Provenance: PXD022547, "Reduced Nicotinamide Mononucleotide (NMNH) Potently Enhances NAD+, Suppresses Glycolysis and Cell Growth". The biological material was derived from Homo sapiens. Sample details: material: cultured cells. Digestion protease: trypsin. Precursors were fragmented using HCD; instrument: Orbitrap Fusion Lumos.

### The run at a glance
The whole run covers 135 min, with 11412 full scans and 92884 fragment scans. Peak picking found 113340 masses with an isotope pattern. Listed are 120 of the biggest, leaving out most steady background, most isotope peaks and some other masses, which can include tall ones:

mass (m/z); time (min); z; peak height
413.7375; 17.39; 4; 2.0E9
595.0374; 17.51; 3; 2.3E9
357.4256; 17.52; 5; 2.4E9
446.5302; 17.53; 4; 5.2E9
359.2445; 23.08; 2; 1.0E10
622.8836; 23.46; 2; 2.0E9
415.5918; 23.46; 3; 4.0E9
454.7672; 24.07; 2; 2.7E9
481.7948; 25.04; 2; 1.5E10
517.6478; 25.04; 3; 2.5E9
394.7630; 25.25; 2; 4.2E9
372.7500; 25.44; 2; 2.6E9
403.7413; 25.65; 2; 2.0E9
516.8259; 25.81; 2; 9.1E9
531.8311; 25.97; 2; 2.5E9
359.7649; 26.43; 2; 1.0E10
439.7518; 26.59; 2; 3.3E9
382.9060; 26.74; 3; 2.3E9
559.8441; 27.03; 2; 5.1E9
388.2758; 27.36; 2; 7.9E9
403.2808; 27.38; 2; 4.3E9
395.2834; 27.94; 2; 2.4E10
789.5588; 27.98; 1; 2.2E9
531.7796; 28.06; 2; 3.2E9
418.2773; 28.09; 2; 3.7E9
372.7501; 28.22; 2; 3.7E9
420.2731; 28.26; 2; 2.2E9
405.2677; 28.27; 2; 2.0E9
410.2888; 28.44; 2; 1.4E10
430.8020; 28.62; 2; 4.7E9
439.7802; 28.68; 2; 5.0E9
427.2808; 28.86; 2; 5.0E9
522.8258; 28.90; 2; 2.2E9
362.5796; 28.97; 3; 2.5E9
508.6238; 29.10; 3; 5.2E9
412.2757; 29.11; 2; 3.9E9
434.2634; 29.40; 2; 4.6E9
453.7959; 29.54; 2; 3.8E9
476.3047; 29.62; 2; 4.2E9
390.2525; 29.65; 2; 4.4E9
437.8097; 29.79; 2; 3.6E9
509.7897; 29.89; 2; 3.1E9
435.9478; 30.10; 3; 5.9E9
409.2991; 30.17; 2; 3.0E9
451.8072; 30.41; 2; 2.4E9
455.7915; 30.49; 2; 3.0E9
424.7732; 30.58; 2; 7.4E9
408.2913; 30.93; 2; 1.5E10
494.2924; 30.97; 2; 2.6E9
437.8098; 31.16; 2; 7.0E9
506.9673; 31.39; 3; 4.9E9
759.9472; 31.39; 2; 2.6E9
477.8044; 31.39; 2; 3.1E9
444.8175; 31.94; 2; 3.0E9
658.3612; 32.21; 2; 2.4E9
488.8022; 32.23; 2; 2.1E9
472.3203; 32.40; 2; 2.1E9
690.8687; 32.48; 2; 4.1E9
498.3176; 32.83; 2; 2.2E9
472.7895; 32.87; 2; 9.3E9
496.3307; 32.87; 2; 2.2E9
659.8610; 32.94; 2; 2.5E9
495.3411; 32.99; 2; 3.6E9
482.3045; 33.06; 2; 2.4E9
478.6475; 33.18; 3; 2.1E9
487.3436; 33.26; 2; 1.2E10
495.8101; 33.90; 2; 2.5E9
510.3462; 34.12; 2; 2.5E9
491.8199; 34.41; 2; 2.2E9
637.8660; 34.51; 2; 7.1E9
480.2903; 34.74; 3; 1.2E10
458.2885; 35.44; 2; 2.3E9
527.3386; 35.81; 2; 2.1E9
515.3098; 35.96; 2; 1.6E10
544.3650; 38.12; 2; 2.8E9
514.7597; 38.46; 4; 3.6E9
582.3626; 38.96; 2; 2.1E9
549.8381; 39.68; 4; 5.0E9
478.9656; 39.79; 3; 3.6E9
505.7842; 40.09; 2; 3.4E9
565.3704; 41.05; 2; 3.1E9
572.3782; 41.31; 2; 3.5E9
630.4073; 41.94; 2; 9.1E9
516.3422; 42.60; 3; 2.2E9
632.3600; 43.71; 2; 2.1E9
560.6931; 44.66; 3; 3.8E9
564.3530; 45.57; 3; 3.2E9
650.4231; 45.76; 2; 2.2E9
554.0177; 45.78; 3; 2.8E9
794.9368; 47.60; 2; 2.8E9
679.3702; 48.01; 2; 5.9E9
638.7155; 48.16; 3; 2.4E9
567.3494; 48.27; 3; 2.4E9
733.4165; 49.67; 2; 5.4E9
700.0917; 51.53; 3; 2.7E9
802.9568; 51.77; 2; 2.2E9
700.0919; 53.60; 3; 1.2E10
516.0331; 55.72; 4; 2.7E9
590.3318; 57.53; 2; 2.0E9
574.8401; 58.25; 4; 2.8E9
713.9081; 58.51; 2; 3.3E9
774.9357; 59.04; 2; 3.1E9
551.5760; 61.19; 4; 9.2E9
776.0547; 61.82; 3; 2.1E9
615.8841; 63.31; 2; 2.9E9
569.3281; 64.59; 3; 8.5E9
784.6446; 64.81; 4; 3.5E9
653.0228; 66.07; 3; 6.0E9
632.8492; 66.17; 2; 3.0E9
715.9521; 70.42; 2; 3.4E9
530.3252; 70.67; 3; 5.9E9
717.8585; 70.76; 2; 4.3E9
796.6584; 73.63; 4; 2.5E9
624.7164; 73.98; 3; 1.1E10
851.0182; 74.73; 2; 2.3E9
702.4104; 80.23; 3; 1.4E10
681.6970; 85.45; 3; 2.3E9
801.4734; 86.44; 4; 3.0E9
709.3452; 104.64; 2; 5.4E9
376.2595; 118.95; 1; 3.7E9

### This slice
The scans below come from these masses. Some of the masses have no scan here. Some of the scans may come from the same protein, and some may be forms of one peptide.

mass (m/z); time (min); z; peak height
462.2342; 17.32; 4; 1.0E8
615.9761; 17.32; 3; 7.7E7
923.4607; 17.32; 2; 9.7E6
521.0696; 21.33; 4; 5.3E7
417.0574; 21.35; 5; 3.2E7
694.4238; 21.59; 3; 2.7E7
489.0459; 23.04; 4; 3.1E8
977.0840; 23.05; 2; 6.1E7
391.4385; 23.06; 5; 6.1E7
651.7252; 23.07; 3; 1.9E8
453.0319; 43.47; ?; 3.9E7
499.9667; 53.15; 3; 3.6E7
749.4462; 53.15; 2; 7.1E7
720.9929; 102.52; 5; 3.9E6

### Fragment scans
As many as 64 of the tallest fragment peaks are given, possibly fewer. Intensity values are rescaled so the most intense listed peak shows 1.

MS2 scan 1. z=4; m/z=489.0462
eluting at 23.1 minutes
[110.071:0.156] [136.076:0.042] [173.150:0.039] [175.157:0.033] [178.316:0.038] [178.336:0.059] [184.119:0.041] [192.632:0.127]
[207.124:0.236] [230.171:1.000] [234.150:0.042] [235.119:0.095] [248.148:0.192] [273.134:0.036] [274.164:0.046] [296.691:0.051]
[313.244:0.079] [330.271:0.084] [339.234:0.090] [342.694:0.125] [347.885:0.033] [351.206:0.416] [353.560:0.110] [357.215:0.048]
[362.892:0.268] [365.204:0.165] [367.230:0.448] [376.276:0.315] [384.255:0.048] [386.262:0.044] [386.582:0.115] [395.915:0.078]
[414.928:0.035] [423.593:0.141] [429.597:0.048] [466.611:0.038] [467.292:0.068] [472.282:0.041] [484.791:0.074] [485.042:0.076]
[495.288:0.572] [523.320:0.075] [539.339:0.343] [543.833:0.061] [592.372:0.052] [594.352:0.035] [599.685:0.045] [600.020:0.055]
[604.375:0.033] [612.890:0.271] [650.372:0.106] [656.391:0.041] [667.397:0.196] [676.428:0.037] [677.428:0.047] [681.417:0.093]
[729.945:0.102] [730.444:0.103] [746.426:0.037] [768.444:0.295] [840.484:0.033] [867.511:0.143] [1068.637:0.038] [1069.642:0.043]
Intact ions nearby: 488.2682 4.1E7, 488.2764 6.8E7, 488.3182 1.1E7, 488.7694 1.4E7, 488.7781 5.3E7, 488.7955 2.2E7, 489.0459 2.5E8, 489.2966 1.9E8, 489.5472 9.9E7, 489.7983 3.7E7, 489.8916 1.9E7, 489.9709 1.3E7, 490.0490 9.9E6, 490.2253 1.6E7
Peptide matches:
1. [+229.1629]-HQPHK[+229.1629]VTQYK[+229.1629]: near certain
Source protein: Large ribosomal subunit protein eL42 (RPL36A, P83881) (or a close relative)
Marked peaks: 376.276 is y1, 539.339 is y2, 667.397 is y3, 768.444 is y4, 867.511 is y5, 612.890 is y6++, 681.417 is y7++, 729.945 is y8++, 367.230 is b1, 184.119 is b1++, 495.288 is b2, 248.148 is b2++, 365.204 is b4++, 543.833 is b5++, 362.892 is b5+++, 395.915 is b6+++, 429.597 is b7+++, 472.282 is b8+++, 650.372 is y3-NH3, 604.375 is y6-NH3++, 339.234 is a1, 467.292 is a2, 484.791 is precursor-NH3++++, 207.124 is int. PH-CO, 235.119 is int. PH, 110.071 is immonium H, 136.076 is immonium Y, 230.171 is intact tag, 485.042 is precursor-NH3++++ isotope, 730.444 is y8++ isotope

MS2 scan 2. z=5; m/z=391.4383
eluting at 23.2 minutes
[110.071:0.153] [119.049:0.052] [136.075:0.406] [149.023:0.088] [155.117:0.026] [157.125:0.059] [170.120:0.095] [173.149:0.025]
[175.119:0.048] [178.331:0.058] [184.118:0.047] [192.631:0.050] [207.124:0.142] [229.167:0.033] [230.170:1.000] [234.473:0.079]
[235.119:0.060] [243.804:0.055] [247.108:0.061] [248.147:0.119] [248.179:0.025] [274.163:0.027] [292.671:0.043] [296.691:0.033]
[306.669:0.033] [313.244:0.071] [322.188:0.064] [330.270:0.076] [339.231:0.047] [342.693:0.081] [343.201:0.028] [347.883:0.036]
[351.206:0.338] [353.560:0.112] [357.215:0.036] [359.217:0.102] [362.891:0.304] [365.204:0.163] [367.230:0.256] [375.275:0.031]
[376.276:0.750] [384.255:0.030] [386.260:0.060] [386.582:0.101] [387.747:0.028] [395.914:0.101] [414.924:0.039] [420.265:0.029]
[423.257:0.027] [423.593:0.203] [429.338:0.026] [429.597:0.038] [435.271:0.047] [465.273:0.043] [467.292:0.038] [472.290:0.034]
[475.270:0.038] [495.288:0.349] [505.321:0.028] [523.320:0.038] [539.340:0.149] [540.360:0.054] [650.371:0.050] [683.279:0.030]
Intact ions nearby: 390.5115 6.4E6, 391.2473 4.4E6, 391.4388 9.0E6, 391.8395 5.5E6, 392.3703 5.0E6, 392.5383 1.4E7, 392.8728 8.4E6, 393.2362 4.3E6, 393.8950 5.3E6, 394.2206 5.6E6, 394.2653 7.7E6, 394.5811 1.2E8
Same neutral mass as scan 1, in a different charge state and at about the same time. The peaks in common include that scan's b2, b2++, b4++, b5+++, b6+++, b7+++, y1 and y2.
Peptide matches:
1. [+229.1629]-HQPHK[+229.1629]VTQYK[+229.1629]: near certain
Source protein: Large ribosomal subunit protein eL42 (RPL36A, P83881) (or a close relative)
Marked peaks: 376.276 is y1, 539.340 is y2, 367.230 is b1, 184.118 is b1++, 495.288 is b2, 248.147 is b2++, 365.204 is b4++, 243.804 is b4+++, 362.891 is b5+++, 395.914 is b6+++, 429.597 is b7+++, 650.371 is y3-NH3, 339.231 is a1, 467.292 is a2, 207.124 is int. PH-CO, 235.119 is int. PH, 110.071 is immonium H, 136.075 is immonium Y, 230.170 is intact tag

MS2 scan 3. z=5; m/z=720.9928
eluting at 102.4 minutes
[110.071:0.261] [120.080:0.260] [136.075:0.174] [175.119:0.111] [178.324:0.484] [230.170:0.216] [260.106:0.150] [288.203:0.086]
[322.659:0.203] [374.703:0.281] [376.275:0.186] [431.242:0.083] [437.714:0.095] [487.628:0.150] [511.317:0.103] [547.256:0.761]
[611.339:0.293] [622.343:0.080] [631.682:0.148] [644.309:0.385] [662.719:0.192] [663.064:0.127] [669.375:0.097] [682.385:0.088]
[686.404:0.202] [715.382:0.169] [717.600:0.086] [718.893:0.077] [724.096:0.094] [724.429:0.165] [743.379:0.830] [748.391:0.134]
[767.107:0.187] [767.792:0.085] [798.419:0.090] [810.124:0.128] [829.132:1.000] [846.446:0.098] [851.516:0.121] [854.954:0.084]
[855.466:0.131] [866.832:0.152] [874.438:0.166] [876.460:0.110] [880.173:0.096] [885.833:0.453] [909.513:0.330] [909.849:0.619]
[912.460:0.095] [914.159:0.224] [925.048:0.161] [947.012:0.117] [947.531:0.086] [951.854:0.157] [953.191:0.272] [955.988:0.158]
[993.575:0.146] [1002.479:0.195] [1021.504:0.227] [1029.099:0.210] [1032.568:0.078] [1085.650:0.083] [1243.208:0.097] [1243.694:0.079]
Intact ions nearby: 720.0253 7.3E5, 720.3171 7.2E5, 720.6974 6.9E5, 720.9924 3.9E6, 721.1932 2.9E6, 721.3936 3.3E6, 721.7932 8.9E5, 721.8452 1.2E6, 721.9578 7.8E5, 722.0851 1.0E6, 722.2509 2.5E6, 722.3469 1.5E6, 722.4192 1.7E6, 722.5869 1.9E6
Peptide matches:
1. [+229.1629]-YFAHIIK[+229.1629]EVMSDLEESK[+229.1629]YQNAELR: near certain
Source protein: AMP deaminase 2 (AMPD2, Q01433)
Marked peaks: 175.119 is y1, 288.203 is y2, 669.375 is y9++, 798.419 is y11++, 854.954 is y12++, 912.460 is y13++, 955.988 is y14++, 1021.504 is y15++, 876.460 is y18+++, 914.159 is y19+++, 951.854 is y20+++, 611.339 is b3, 748.391 is b4, 374.703 is b4++, 431.242 is b5++, 487.628 is b8+++, 947.012 is b12++, 631.682 is b12+++, 846.446 is y12-NH3++, 110.071 is immonium H, 120.080 is immonium F, 136.075 is immonium Y, 230.170 is intact tag
Likely interfering peptide: [+229.1629]-DSDPVMAGIGEEIAHFQK[+229.1629]ELEELK[+229.1629]AR (5+), giving 547.256 is b3, 644.309 is b4, 743.379 is b5, 1002.479 is b8

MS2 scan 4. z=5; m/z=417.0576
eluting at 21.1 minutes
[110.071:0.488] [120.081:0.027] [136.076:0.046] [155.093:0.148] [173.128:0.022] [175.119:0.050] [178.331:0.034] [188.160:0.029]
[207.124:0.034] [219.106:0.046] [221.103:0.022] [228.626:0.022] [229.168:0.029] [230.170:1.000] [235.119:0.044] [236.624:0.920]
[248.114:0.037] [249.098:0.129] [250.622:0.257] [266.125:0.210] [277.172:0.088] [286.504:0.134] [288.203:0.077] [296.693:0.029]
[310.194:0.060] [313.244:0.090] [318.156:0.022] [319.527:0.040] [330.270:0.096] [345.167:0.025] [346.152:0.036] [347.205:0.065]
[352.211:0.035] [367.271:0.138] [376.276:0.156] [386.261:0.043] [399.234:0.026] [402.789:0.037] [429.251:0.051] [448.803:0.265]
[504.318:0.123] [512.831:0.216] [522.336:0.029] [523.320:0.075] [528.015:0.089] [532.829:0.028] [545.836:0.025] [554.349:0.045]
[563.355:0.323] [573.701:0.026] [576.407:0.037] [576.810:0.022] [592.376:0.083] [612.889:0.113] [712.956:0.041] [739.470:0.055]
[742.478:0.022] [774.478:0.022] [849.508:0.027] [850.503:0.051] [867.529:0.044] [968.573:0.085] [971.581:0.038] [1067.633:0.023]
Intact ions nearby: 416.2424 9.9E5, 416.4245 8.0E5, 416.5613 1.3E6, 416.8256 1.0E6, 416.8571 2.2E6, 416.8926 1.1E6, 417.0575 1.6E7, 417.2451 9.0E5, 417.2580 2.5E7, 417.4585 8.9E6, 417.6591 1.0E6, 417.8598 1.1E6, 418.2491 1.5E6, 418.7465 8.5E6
Against scan 2, the neutral mass is about 128.10 Da heavier. Shared peaks include that scan's y1. Shifted by that mass, divided by the ion's charge: scan 2's b4++ to 429.251 (b5++ here), b4+++ to 286.504 (b5+++ here).
Peptide matches:
1. HQPHK[+229.1629]VTQYK[+229.1629]K[+229.1629]: near certain
Source protein: Large ribosomal subunit protein eL42 (RPL36A, P83881) (or a close relative)
Marked peaks: 376.276 is y1, 367.271 is y2++, 448.803 is y3++, 512.831 is y4++, 563.355 is y5++, 612.889 is y6++, 528.015 is y7+++, 573.701 is y8+++, 266.125 is b2, 250.622 is b4++, 429.251 is b5++, 286.504 is b5+++, 319.527 is b6+++, 504.318 is y4-NH3++, 554.349 is y5-H2O++, 248.114 is b2-H2O, 249.098 is b2-NH3, 345.167 is b3-H2O, 346.152 is b3-NH3, 207.124 is int. PH-CO, 235.119 is int. PH, 592.376 is int. PHK[+229.1629], 110.071 is immonium H, 136.076 is immonium Y, 230.170 is intact tag

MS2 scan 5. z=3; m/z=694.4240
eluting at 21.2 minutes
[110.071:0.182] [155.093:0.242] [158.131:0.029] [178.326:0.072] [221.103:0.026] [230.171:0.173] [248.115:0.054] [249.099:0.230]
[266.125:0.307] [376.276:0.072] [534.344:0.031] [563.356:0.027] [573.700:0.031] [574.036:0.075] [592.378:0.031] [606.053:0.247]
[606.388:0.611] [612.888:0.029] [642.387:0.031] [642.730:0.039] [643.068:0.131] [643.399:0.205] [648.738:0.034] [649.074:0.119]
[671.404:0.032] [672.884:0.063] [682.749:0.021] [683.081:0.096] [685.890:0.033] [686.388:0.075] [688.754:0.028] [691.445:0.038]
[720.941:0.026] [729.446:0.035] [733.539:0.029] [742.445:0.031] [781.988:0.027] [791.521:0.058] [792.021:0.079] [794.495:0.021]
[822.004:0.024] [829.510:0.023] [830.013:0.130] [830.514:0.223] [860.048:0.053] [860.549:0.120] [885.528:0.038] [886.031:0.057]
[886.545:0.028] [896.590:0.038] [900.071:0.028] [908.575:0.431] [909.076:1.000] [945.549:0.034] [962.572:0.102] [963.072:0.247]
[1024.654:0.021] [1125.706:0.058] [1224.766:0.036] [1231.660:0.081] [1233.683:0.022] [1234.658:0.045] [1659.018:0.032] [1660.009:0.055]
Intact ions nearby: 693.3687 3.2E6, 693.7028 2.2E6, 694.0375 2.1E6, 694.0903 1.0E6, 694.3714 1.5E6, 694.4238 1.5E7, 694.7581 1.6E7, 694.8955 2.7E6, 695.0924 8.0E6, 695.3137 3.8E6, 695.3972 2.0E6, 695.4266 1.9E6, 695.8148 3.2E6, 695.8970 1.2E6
Same neutral mass as scan 4, at another charge and at about the same time. Recurring here: that scan's b2, y1, y5++, y6++ and y8+++.
Peptide matches:
1. HQPHK[+229.1629]VTQYK[+229.1629]K[+229.1629]: near certain
Source protein: Large ribosomal subunit protein eL42 (RPL36A, P83881) (or a close relative)
Marked peaks: 376.276 is y1, 733.539 is y2, 896.590 is y3, 1024.654 is y4, 1125.706 is y5, 563.356 is y5++, 1224.766 is y6, 612.888 is y6++, 791.521 is y7++, 860.048 is y8++, 573.700 is y8+++, 908.575 is y9++, 606.053 is y9+++, 648.738 is y10+++, 266.125 is b2, 900.071 is y9-NH3++, 248.115 is b2-H2O, 249.099 is b2-NH3, 688.754 is precursor-NH3+++, 592.378 is int. PHK[+229.1629], 691.445 is int. PHK[+229.1629]V, 110.071 is immonium H, 230.171 is intact tag, 792.021 is y7++ isotope

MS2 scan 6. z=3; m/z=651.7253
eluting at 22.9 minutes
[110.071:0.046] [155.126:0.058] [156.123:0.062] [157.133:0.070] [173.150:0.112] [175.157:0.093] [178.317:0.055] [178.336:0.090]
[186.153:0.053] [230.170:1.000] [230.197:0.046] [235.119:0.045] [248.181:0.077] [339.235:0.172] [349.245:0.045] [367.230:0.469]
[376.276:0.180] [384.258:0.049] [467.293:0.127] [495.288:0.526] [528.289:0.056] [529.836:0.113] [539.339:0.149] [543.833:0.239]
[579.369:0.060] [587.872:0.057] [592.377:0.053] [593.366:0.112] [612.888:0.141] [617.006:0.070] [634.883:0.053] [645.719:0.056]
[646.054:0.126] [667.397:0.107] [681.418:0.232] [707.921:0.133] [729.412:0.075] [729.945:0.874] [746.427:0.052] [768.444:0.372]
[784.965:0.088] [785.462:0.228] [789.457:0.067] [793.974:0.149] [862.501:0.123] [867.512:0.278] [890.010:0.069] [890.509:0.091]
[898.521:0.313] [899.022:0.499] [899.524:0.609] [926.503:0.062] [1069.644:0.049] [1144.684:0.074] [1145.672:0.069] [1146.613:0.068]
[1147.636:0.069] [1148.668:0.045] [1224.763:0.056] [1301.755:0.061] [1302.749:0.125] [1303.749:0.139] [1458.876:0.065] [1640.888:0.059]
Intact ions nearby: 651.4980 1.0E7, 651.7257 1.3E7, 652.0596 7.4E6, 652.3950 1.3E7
Same neutral mass as scan 2, in a different charge state and at about the same time. The peaks in common include that scan's b1, b2, y1 and y2.
Peptide matches:
1. [+229.1629]-HQPHK[+229.1629]VTQYK[+229.1629]: near certain
Source protein: Large ribosomal subunit protein eL42 (RPL36A, P83881) (or a close relative)
Marked peaks: 376.276 is y1, 539.339 is y2, 667.397 is y3, 768.444 is y4, 867.512 is y5, 1224.763 is y6, 612.888 is y6++, 681.418 is y7++, 1458.876 is y8, 729.945 is y8++, 793.974 is y9++, 367.230 is b1, 495.288 is b2, 543.833 is b5++, 593.366 is b6++, 707.921 is b8++, 789.457 is b9++, 784.965 is y9-H2O++, 785.462 is y9-NH3++, 634.883 is b7-H2O++, 339.235 is a1, 467.293 is a2, 645.719 is precursor-H2O+++, 646.054 is precursor-NH3+++, 235.119 is int. PH, 592.377 is int. PHK[+229.1629], 110.071 is immonium H, 230.170 is intact tag

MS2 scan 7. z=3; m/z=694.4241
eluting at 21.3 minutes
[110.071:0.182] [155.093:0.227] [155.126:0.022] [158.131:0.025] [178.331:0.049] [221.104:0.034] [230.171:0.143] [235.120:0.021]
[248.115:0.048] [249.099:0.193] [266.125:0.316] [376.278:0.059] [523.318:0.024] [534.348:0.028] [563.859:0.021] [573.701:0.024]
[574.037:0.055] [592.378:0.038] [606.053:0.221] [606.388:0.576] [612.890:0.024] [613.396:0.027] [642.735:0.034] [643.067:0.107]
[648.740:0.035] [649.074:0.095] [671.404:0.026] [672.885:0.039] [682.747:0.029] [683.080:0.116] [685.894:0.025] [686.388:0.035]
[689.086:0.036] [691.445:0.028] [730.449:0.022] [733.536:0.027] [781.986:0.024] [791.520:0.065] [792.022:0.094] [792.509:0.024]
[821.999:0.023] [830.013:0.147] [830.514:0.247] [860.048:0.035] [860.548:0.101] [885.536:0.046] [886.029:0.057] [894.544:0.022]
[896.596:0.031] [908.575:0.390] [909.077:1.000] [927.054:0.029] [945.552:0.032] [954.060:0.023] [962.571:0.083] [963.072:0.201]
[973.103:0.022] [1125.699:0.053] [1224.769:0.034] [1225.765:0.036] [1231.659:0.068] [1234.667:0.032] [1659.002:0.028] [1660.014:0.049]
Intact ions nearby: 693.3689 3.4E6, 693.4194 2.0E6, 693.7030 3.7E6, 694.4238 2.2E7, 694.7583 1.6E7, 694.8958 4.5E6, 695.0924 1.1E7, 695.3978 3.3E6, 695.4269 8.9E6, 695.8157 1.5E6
The same precursor as scan 5 and at about the same time. Shared peaks include that scan's y6, y6++, y7++, y8++, y8+++, y9++, y9+++ and y10+++.
Peptide matches:
1. HQPHK[+229.1629]VTQYK[+229.1629]K[+229.1629]: near certain
Source protein: Large ribosomal subunit protein eL42 (RPL36A, P83881) (or a close relative)
Marked peaks: 376.278 is y1, 733.536 is y2, 896.596 is y3, 1125.699 is y5, 1224.769 is y6, 612.890 is y6++, 791.520 is y7++, 860.048 is y8++, 573.701 is y8+++, 908.575 is y9++, 606.053 is y9+++, 648.740 is y10+++, 266.125 is b2, 248.115 is b2-H2O, 249.099 is b2-NH3, 592.378 is int. PHK[+229.1629], 691.445 is int. PHK[+229.1629]V, 110.071 is immonium H, 230.171 is intact tag, 613.396 is y6++ isotope, 792.022 is y7++ isotope, 1225.765 is y6 isotope

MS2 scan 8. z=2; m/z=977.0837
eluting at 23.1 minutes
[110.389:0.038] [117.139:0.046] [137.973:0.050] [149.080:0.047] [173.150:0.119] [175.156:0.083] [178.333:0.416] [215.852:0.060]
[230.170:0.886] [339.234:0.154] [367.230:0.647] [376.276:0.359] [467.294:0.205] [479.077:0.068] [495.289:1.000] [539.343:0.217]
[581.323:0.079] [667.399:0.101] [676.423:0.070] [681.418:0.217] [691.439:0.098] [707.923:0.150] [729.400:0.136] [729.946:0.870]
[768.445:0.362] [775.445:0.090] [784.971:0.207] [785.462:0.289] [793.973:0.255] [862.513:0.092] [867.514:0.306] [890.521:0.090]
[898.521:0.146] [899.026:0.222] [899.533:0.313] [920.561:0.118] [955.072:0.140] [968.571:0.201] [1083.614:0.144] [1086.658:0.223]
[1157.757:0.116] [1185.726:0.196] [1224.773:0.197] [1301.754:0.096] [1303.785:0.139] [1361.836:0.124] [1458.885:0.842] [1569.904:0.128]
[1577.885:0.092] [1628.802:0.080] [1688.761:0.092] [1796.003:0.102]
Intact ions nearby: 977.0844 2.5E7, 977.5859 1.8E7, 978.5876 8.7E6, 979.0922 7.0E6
Same neutral mass as scan 6, at another charge and at about the same time. The peaks in common include scan 6's y3, y4, y5, y6, y7++, y8, y8++ and y9++.
Peptide matches:
1. [+229.1629]-HQPHK[+229.1629]VTQYK[+229.1629]: near certain
Source protein: Large ribosomal subunit protein eL42 (RPL36A, P83881) (or a close relative)
Marked peaks: 376.276 is y1, 539.343 is y2, 667.399 is y3, 768.445 is y4, 867.514 is y5, 1224.773 is y6, 1361.836 is y7, 681.418 is y7++, 1458.885 is y8, 729.946 is y8++, 793.973 is y9++, 367.230 is b1, 495.289 is b2, 729.400 is b4, 1086.658 is b5, 1185.726 is b6, 707.923 is b8++, 1577.885 is b9, 1569.904 is y9-NH3, 784.971 is y9-H2O++, 785.462 is y9-NH3++, 339.234 is a1, 467.294 is a2, 968.571 is precursor-NH3++, 230.170 is intact tag

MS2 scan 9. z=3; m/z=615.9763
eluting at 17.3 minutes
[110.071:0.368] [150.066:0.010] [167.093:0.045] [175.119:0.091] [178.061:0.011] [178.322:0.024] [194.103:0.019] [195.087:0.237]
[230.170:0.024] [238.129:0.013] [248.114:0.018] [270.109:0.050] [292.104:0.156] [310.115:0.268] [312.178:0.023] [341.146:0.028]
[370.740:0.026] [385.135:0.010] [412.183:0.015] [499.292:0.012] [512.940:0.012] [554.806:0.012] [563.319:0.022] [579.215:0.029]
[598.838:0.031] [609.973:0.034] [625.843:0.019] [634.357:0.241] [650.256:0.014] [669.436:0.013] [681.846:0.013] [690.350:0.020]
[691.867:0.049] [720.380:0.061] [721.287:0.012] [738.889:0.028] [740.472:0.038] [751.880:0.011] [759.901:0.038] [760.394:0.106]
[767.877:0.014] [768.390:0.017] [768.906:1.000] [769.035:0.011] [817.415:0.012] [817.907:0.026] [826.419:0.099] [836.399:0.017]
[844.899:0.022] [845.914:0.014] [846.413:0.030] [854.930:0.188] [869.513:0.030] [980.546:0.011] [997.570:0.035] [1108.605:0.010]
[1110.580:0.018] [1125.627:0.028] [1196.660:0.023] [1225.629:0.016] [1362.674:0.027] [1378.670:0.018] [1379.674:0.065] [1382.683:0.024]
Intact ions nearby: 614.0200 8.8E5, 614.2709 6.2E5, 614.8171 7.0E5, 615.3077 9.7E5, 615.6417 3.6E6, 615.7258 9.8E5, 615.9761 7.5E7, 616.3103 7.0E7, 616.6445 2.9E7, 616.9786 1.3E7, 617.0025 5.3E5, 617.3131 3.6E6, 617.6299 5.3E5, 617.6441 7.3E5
Peptide matches:
1. HGDPGDAAQQEAK[+229.1629]HR: near certain
Source protein: Programmed cell death protein 5 (PDCD5, O14737)
Marked peaks: 175.119 is y1, 312.178 is y2, 669.436 is y3, 740.472 is y4, 370.740 is y4++, 869.513 is y5, 997.570 is y6, 499.292 is y6++, 1125.627 is y7, 563.319 is y7++, 1196.660 is y8, 598.838 is y8++, 634.357 is y9++, 691.867 is y10++, 720.380 is y11++, 768.906 is y12++, 512.940 is y12+++, 826.419 is y13++, 854.930 is y14++, 195.087 is b2, 310.115 is b3, 579.215 is b6, 650.256 is b7, 721.287 is b8, 767.877 is b13++, 836.399 is b14++, 980.546 is y6-NH3, 1108.605 is y7-NH3, 554.806 is y7-NH3++, 625.843 is y9-NH3++, 759.901 is y12-H2O++, 760.394 is y12-NH3++, 817.415 is y13-H2O++, 817.907 is y13-NH3++, 846.413 is y14-NH3++, 292.104 is b3-H2O, 167.093 is a2, 609.973 is precursor-H2O+++, 270.109 is int. GDP, 341.146 is int. PGDA, 385.135 is int. DPGD, 412.183 is int. PGDAA, 110.071 is immonium H, 230.170 is intact tag

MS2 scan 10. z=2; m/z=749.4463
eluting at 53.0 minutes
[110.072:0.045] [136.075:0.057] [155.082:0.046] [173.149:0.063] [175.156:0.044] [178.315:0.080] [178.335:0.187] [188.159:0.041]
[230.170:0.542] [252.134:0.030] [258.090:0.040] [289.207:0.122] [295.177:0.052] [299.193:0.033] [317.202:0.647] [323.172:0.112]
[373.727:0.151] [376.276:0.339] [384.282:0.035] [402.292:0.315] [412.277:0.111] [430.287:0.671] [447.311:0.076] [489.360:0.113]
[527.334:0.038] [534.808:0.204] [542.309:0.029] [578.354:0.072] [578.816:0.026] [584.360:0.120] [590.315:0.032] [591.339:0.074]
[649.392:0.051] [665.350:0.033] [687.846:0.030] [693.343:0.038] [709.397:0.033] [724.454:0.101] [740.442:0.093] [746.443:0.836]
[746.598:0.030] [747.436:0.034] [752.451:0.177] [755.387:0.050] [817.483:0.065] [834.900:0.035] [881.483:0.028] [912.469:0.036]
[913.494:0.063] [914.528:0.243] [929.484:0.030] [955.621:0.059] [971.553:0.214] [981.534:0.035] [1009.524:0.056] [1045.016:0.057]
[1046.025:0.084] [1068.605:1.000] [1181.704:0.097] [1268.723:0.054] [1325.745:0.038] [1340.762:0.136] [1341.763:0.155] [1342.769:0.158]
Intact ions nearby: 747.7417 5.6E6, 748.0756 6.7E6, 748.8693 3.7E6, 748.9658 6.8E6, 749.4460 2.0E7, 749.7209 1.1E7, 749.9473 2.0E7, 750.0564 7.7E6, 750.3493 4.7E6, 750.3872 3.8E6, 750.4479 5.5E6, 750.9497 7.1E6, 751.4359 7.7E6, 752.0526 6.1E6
Peptide matches:
1. [+229.1629]-SLPGPAPC[+57.0215]LK[+229.1629]: near certain
Source protein: AMP deaminase 2 (AMPD2, Q01433)
Marked peaks: 376.276 is y1, 489.360 is y2, 649.392 is y3, 746.443 is y4, 817.483 is y5, 914.528 is y6, 971.553 is y7, 1068.605 is y8, 534.808 is y8++, 1181.704 is y9, 317.202 is b1, 430.287 is b2, 527.334 is b3, 584.360 is b4, 752.451 is b6, 1009.524 is b8, 412.277 is b2-H2O, 289.207 is a1, 402.292 is a2, 724.454 is a6, 981.534 is a8, 740.442 is precursor-H2O++, 155.082 is int. PG, 252.134 is int. PGP, 258.090 is int. PC[+57.0215], 323.172 is int. PGPA, 230.170 is intact tag

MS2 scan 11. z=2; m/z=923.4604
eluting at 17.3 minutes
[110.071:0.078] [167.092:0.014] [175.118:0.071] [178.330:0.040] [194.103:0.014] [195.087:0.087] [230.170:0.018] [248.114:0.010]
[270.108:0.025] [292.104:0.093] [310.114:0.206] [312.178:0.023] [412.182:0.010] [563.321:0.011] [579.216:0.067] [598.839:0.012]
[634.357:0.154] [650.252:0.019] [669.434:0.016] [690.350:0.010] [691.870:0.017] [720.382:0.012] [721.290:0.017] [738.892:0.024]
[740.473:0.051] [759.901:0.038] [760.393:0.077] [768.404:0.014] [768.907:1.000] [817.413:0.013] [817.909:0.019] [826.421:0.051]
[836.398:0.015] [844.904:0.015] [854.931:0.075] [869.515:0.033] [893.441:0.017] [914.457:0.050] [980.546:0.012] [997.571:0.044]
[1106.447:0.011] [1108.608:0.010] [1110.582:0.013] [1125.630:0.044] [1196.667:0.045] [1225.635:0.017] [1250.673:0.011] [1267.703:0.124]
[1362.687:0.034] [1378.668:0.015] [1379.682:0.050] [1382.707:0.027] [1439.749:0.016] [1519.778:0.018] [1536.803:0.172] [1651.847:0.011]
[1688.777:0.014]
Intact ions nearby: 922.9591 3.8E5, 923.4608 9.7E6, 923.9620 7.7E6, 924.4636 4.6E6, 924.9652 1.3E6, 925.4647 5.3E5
Same neutral mass as scan 9, at another charge and at about the same time. Shared peaks include that scan's y8, y8++, y9++, y10++, y11++, y12++, y13++ and y14++.
Peptide matches:
1. HGDPGDAAQQEAK[+229.1629]HR: near certain
Source protein: Programmed cell death protein 5 (PDCD5, O14737)
Marked peaks: 175.118 is y1, 312.178 is y2, 669.434 is y3, 740.473 is y4, 869.515 is y5, 997.571 is y6, 1125.630 is y7, 563.321 is y7++, 1196.667 is y8, 598.839 is y8++, 1267.703 is y9, 634.357 is y9++, 691.870 is y10++, 1439.749 is y11, 720.382 is y11++, 1536.803 is y12, 768.907 is y12++, 1651.847 is y13, 826.421 is y13++, 854.931 is y14++, 195.087 is b2, 310.114 is b3, 579.216 is b6, 650.252 is b7, 721.290 is b8, 1106.447 is b11, 836.398 is b14++, 980.546 is y6-NH3, 1108.608 is y7-NH3, 1250.673 is y9-NH3, 1519.778 is y12-NH3, 759.901 is y12-H2O++, 760.393 is y12-NH3++, 817.413 is y13-H2O++, 817.909 is y13-NH3++, 292.104 is b3-H2O, 167.092 is a2, 914.457 is precursor-H2O++, 270.108 is int. GDP, 412.182 is int. PGDAA, 110.071 is immonium H, 230.170 is intact tag

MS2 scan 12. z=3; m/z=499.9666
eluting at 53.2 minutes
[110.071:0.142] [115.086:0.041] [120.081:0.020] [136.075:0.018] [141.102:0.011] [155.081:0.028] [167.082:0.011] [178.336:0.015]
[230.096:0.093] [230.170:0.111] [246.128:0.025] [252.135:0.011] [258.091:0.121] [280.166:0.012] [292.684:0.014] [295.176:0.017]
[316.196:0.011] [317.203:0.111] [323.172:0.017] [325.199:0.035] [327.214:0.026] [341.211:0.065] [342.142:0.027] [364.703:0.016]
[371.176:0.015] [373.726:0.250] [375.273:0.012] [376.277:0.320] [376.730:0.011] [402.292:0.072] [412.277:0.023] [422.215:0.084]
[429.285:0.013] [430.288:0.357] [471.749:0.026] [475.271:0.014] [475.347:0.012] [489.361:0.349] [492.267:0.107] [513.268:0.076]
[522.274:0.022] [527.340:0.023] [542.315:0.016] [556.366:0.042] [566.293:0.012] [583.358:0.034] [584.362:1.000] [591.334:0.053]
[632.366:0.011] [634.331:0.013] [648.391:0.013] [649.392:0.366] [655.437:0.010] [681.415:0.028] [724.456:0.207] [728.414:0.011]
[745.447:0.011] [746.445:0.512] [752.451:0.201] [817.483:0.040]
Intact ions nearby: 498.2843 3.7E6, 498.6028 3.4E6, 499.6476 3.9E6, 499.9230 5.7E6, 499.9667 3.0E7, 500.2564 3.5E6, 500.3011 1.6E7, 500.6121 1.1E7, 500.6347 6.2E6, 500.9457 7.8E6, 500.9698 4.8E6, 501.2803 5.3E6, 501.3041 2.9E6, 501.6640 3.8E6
Same neutral mass as scan 10, at another charge and at about the same time. Recurring here: scan 10's b3, b4, b6, y1, y2, y3, y4 and y5.
Peptide matches:
1. [+229.1629]-SLPGPAPC[+57.0215]LK[+229.1629]: near certain
Source protein: AMP deaminase 2 (AMPD2, Q01433)
Marked peaks: 376.277 is y1, 489.361 is y2, 649.392 is y3, 325.199 is y3++, 746.445 is y4, 373.726 is y4++, 817.483 is y5, 317.203 is b1, 430.288 is b2, 527.340 is b3, 584.362 is b4, 681.415 is b5, 752.451 is b6, 632.366 is y3-NH3, 412.277 is b2-H2O, 402.292 is a2, 556.366 is a4, 724.456 is a6, 155.081 is int. PG, 230.096 is int. PC[+57.0215]-CO, 252.135 is int. PGP, 258.091 is int. PC[+57.0215], 323.172 is int. PGPA, 371.176 is int. PC[+57.0215]L, 230.170 is intact tag

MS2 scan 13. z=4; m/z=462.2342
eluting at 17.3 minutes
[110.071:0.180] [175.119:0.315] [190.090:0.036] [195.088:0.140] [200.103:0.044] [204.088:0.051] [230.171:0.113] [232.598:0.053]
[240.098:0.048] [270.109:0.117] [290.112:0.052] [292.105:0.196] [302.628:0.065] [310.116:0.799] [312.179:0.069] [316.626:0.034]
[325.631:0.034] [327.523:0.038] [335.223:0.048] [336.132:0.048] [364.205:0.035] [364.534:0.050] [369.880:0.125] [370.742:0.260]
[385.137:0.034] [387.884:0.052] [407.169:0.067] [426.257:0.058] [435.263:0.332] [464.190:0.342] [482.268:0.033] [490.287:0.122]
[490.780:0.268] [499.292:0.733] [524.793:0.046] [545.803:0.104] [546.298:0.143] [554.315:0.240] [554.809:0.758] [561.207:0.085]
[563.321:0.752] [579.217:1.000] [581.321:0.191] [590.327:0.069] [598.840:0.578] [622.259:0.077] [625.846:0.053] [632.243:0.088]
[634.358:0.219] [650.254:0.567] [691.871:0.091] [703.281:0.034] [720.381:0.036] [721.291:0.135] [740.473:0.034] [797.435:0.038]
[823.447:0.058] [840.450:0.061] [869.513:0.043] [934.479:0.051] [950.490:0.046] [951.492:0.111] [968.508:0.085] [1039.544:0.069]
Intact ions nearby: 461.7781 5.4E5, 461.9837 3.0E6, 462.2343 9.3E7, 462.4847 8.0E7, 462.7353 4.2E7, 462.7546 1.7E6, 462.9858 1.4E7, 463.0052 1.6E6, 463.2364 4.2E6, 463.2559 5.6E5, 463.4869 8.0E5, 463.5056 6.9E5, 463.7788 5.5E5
Same neutral mass as scan 9, in a different charge state and at about the same time. The peaks in common include that scan's y4++, y5, y6++, y7++, y8++, y9++, y10++ and y11++.
Peptide matches:
1. HGDPGDAAQQEAK[+229.1629]HR: near certain
Source protein: Programmed cell death protein 5 (PDCD5, O14737)
Marked peaks: 175.119 is y1, 312.179 is y2, 335.223 is y3++, 740.473 is y4, 370.742 is y4++, 869.513 is y5, 435.263 is y5++, 499.292 is y6++, 563.321 is y7++, 598.840 is y8++, 634.358 is y9++, 691.871 is y10++, 720.381 is y11++, 195.088 is b2, 310.116 is b3, 407.169 is b4, 204.088 is b4++, 464.190 is b5, 232.598 is b5++, 579.217 is b6, 290.112 is b6++, 650.254 is b7, 325.631 is b7++, 721.291 is b8, 426.257 is y5-H2O++, 490.287 is y6-H2O++, 490.780 is y6-NH3++, 554.315 is y7-H2O++, 554.809 is y7-NH3++, 590.327 is y8-NH3++, 625.846 is y9-NH3++, 292.105 is b3-H2O, 561.207 is b6-H2O, 632.243 is b7-H2O, 316.626 is b7-H2O++, 703.281 is b8-H2O, 622.259 is a7, 200.103 is int. AQ, 270.109 is int. GDP, 385.137 is int. DPGD, 110.071 is immonium H, 230.171 is intact tag

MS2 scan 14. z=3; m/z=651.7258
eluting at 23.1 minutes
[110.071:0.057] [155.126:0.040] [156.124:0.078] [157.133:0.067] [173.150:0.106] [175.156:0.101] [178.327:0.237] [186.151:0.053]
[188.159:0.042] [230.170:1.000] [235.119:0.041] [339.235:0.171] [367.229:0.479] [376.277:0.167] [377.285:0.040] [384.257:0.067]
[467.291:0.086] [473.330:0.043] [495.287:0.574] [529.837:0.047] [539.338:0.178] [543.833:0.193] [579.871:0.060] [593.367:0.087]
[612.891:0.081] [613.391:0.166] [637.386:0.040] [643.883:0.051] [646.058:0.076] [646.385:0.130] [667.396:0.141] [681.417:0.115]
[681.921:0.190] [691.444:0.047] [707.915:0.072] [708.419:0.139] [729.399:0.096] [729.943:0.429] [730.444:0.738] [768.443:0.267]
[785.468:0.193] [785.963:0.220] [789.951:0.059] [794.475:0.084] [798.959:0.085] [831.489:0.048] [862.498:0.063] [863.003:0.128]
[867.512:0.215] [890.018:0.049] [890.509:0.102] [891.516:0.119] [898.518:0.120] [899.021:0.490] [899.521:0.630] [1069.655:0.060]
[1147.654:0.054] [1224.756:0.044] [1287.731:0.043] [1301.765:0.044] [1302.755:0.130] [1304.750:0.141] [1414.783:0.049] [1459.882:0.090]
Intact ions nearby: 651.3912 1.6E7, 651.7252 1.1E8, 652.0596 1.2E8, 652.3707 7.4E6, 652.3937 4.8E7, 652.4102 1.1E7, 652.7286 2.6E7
The same neutral mass as scan 1, in a different charge state and at about the same time. The peaks in common include that scan's y1, y2, y3, y4, y5, y6++, y7++ and y8++.
Peptide matches:
1. [+229.1629]-HQPHK[+229.1629]VTQYK[+229.1629]: near certain
Source protein: Large ribosomal subunit protein eL42 (RPL36A, P83881) (or a close relative)
Marked peaks: 376.277 is y1, 539.338 is y2, 667.396 is y3, 768.443 is y4, 867.512 is y5, 1224.756 is y6, 612.891 is y6++, 681.417 is y7++, 729.943 is y8++, 367.229 is b1, 495.287 is b2, 729.399 is b4, 543.833 is b5++, 593.367 is b6++, 643.883 is b7++, 707.915 is b8++, 785.468 is y9-NH3++, 339.235 is a1, 467.291 is a2, 646.058 is precursor-NH3+++, 691.444 is int. PHK[+229.1629]V, 110.071 is immonium H, 230.170 is intact tag, 681.921 is y7++ isotope, 730.444 is y8++ isotope, 785.963 is y9-NH3++ isotope

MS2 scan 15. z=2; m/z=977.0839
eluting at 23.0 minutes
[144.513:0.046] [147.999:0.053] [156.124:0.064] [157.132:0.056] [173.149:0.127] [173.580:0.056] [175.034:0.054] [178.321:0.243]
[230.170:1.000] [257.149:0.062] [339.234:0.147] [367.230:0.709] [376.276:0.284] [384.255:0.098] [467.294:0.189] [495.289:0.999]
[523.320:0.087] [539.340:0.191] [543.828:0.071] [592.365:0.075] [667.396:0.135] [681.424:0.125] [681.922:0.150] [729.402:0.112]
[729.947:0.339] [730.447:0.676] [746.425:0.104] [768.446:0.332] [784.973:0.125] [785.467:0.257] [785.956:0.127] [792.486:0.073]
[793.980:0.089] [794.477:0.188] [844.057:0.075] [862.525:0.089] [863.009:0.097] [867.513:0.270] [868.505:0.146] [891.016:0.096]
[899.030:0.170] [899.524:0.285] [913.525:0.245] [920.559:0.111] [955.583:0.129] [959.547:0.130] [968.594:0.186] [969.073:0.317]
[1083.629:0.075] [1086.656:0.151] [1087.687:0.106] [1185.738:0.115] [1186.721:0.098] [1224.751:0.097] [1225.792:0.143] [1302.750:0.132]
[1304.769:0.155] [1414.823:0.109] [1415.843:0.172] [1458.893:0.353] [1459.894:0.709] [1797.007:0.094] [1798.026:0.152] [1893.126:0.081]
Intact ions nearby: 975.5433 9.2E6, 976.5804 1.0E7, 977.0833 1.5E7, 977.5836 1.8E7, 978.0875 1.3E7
The same precursor as scan 8 and at about the same time. The peaks in common include that scan's y3, y4, y5, y6, y7++, y8, y8++ and y9++.
Peptide matches:
1. [+229.1629]-HQPHK[+229.1629]VTQYK[+229.1629]: near certain
Source protein: Large ribosomal subunit protein eL42 (RPL36A, P83881) (or a close relative)
Marked peaks: 376.276 is y1, 539.340 is y2, 667.396 is y3, 768.446 is y4, 867.513 is y5, 1224.751 is y6, 681.424 is y7++, 1458.893 is y8, 729.947 is y8++, 793.980 is y9++, 367.230 is b1, 495.289 is b2, 729.402 is b4, 1086.656 is b5, 543.828 is b5++, 1185.738 is b6, 1414.823 is b8, 784.973 is y9-H2O++, 785.467 is y9-NH3++, 339.234 is a1, 467.294 is a2, 920.559 is int. PHK[+229.1629]VTQ, 230.170 is intact tag, 681.922 is y7++ isotope

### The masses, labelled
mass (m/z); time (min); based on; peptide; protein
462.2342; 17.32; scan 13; HGDPGDAAQQEAK[+229.1629]HR; PDCD5
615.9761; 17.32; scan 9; HGDPGDAAQQEAK[+229.1629]HR; PDCD5
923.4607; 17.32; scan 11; HGDPGDAAQQEAK[+229.1629]HR; PDCD5
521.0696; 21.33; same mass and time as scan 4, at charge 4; HQPHK[+229.1629]VTQYK[+229.1629]K[+229.1629]; RPL36A (or a close relative)
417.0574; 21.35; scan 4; HQPHK[+229.1629]VTQYK[+229.1629]K[+229.1629]; RPL36A (or a close relative)
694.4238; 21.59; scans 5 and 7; HQPHK[+229.1629]VTQYK[+229.1629]K[+229.1629]; RPL36A (or a close relative)
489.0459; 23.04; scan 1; [+229.1629]-HQPHK[+229.1629]VTQYK[+229.1629]; RPL36A (or a close relative)
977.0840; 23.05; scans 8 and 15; [+229.1629]-HQPHK[+229.1629]VTQYK[+229.1629]; RPL36A (or a close relative)
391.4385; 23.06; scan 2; [+229.1629]-HQPHK[+229.1629]VTQYK[+229.1629]; RPL36A (or a close relative)
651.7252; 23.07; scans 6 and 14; [+229.1629]-HQPHK[+229.1629]VTQYK[+229.1629]; RPL36A (or a close relative)
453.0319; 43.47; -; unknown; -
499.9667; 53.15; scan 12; [+229.1629]-SLPGPAPC[+57.0215]LK[+229.1629]; AMPD2
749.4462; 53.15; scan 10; [+229.1629]-SLPGPAPC[+57.0215]LK[+229.1629]; AMPD2
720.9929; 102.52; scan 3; [+229.1629]-YFAHIIK[+229.1629]EVMSDLEESK[+229.1629]YQNAELR; AMPD2

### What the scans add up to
- Scans 1, 2, 4, 5, 6, 7, 8, 14 and 15: 2 peptides of Large ribosomal subunit protein eL42 (RPL36A, P83881). These scans cover residues 18-28 of its 106 residues. Each could also come from a close relative.
- Scans 3, 10 and 12: 2 peptides of AMP deaminase 2 (AMPD2, Q01433). These scans cover residues 46-55 and 463-486 of its 825 residues.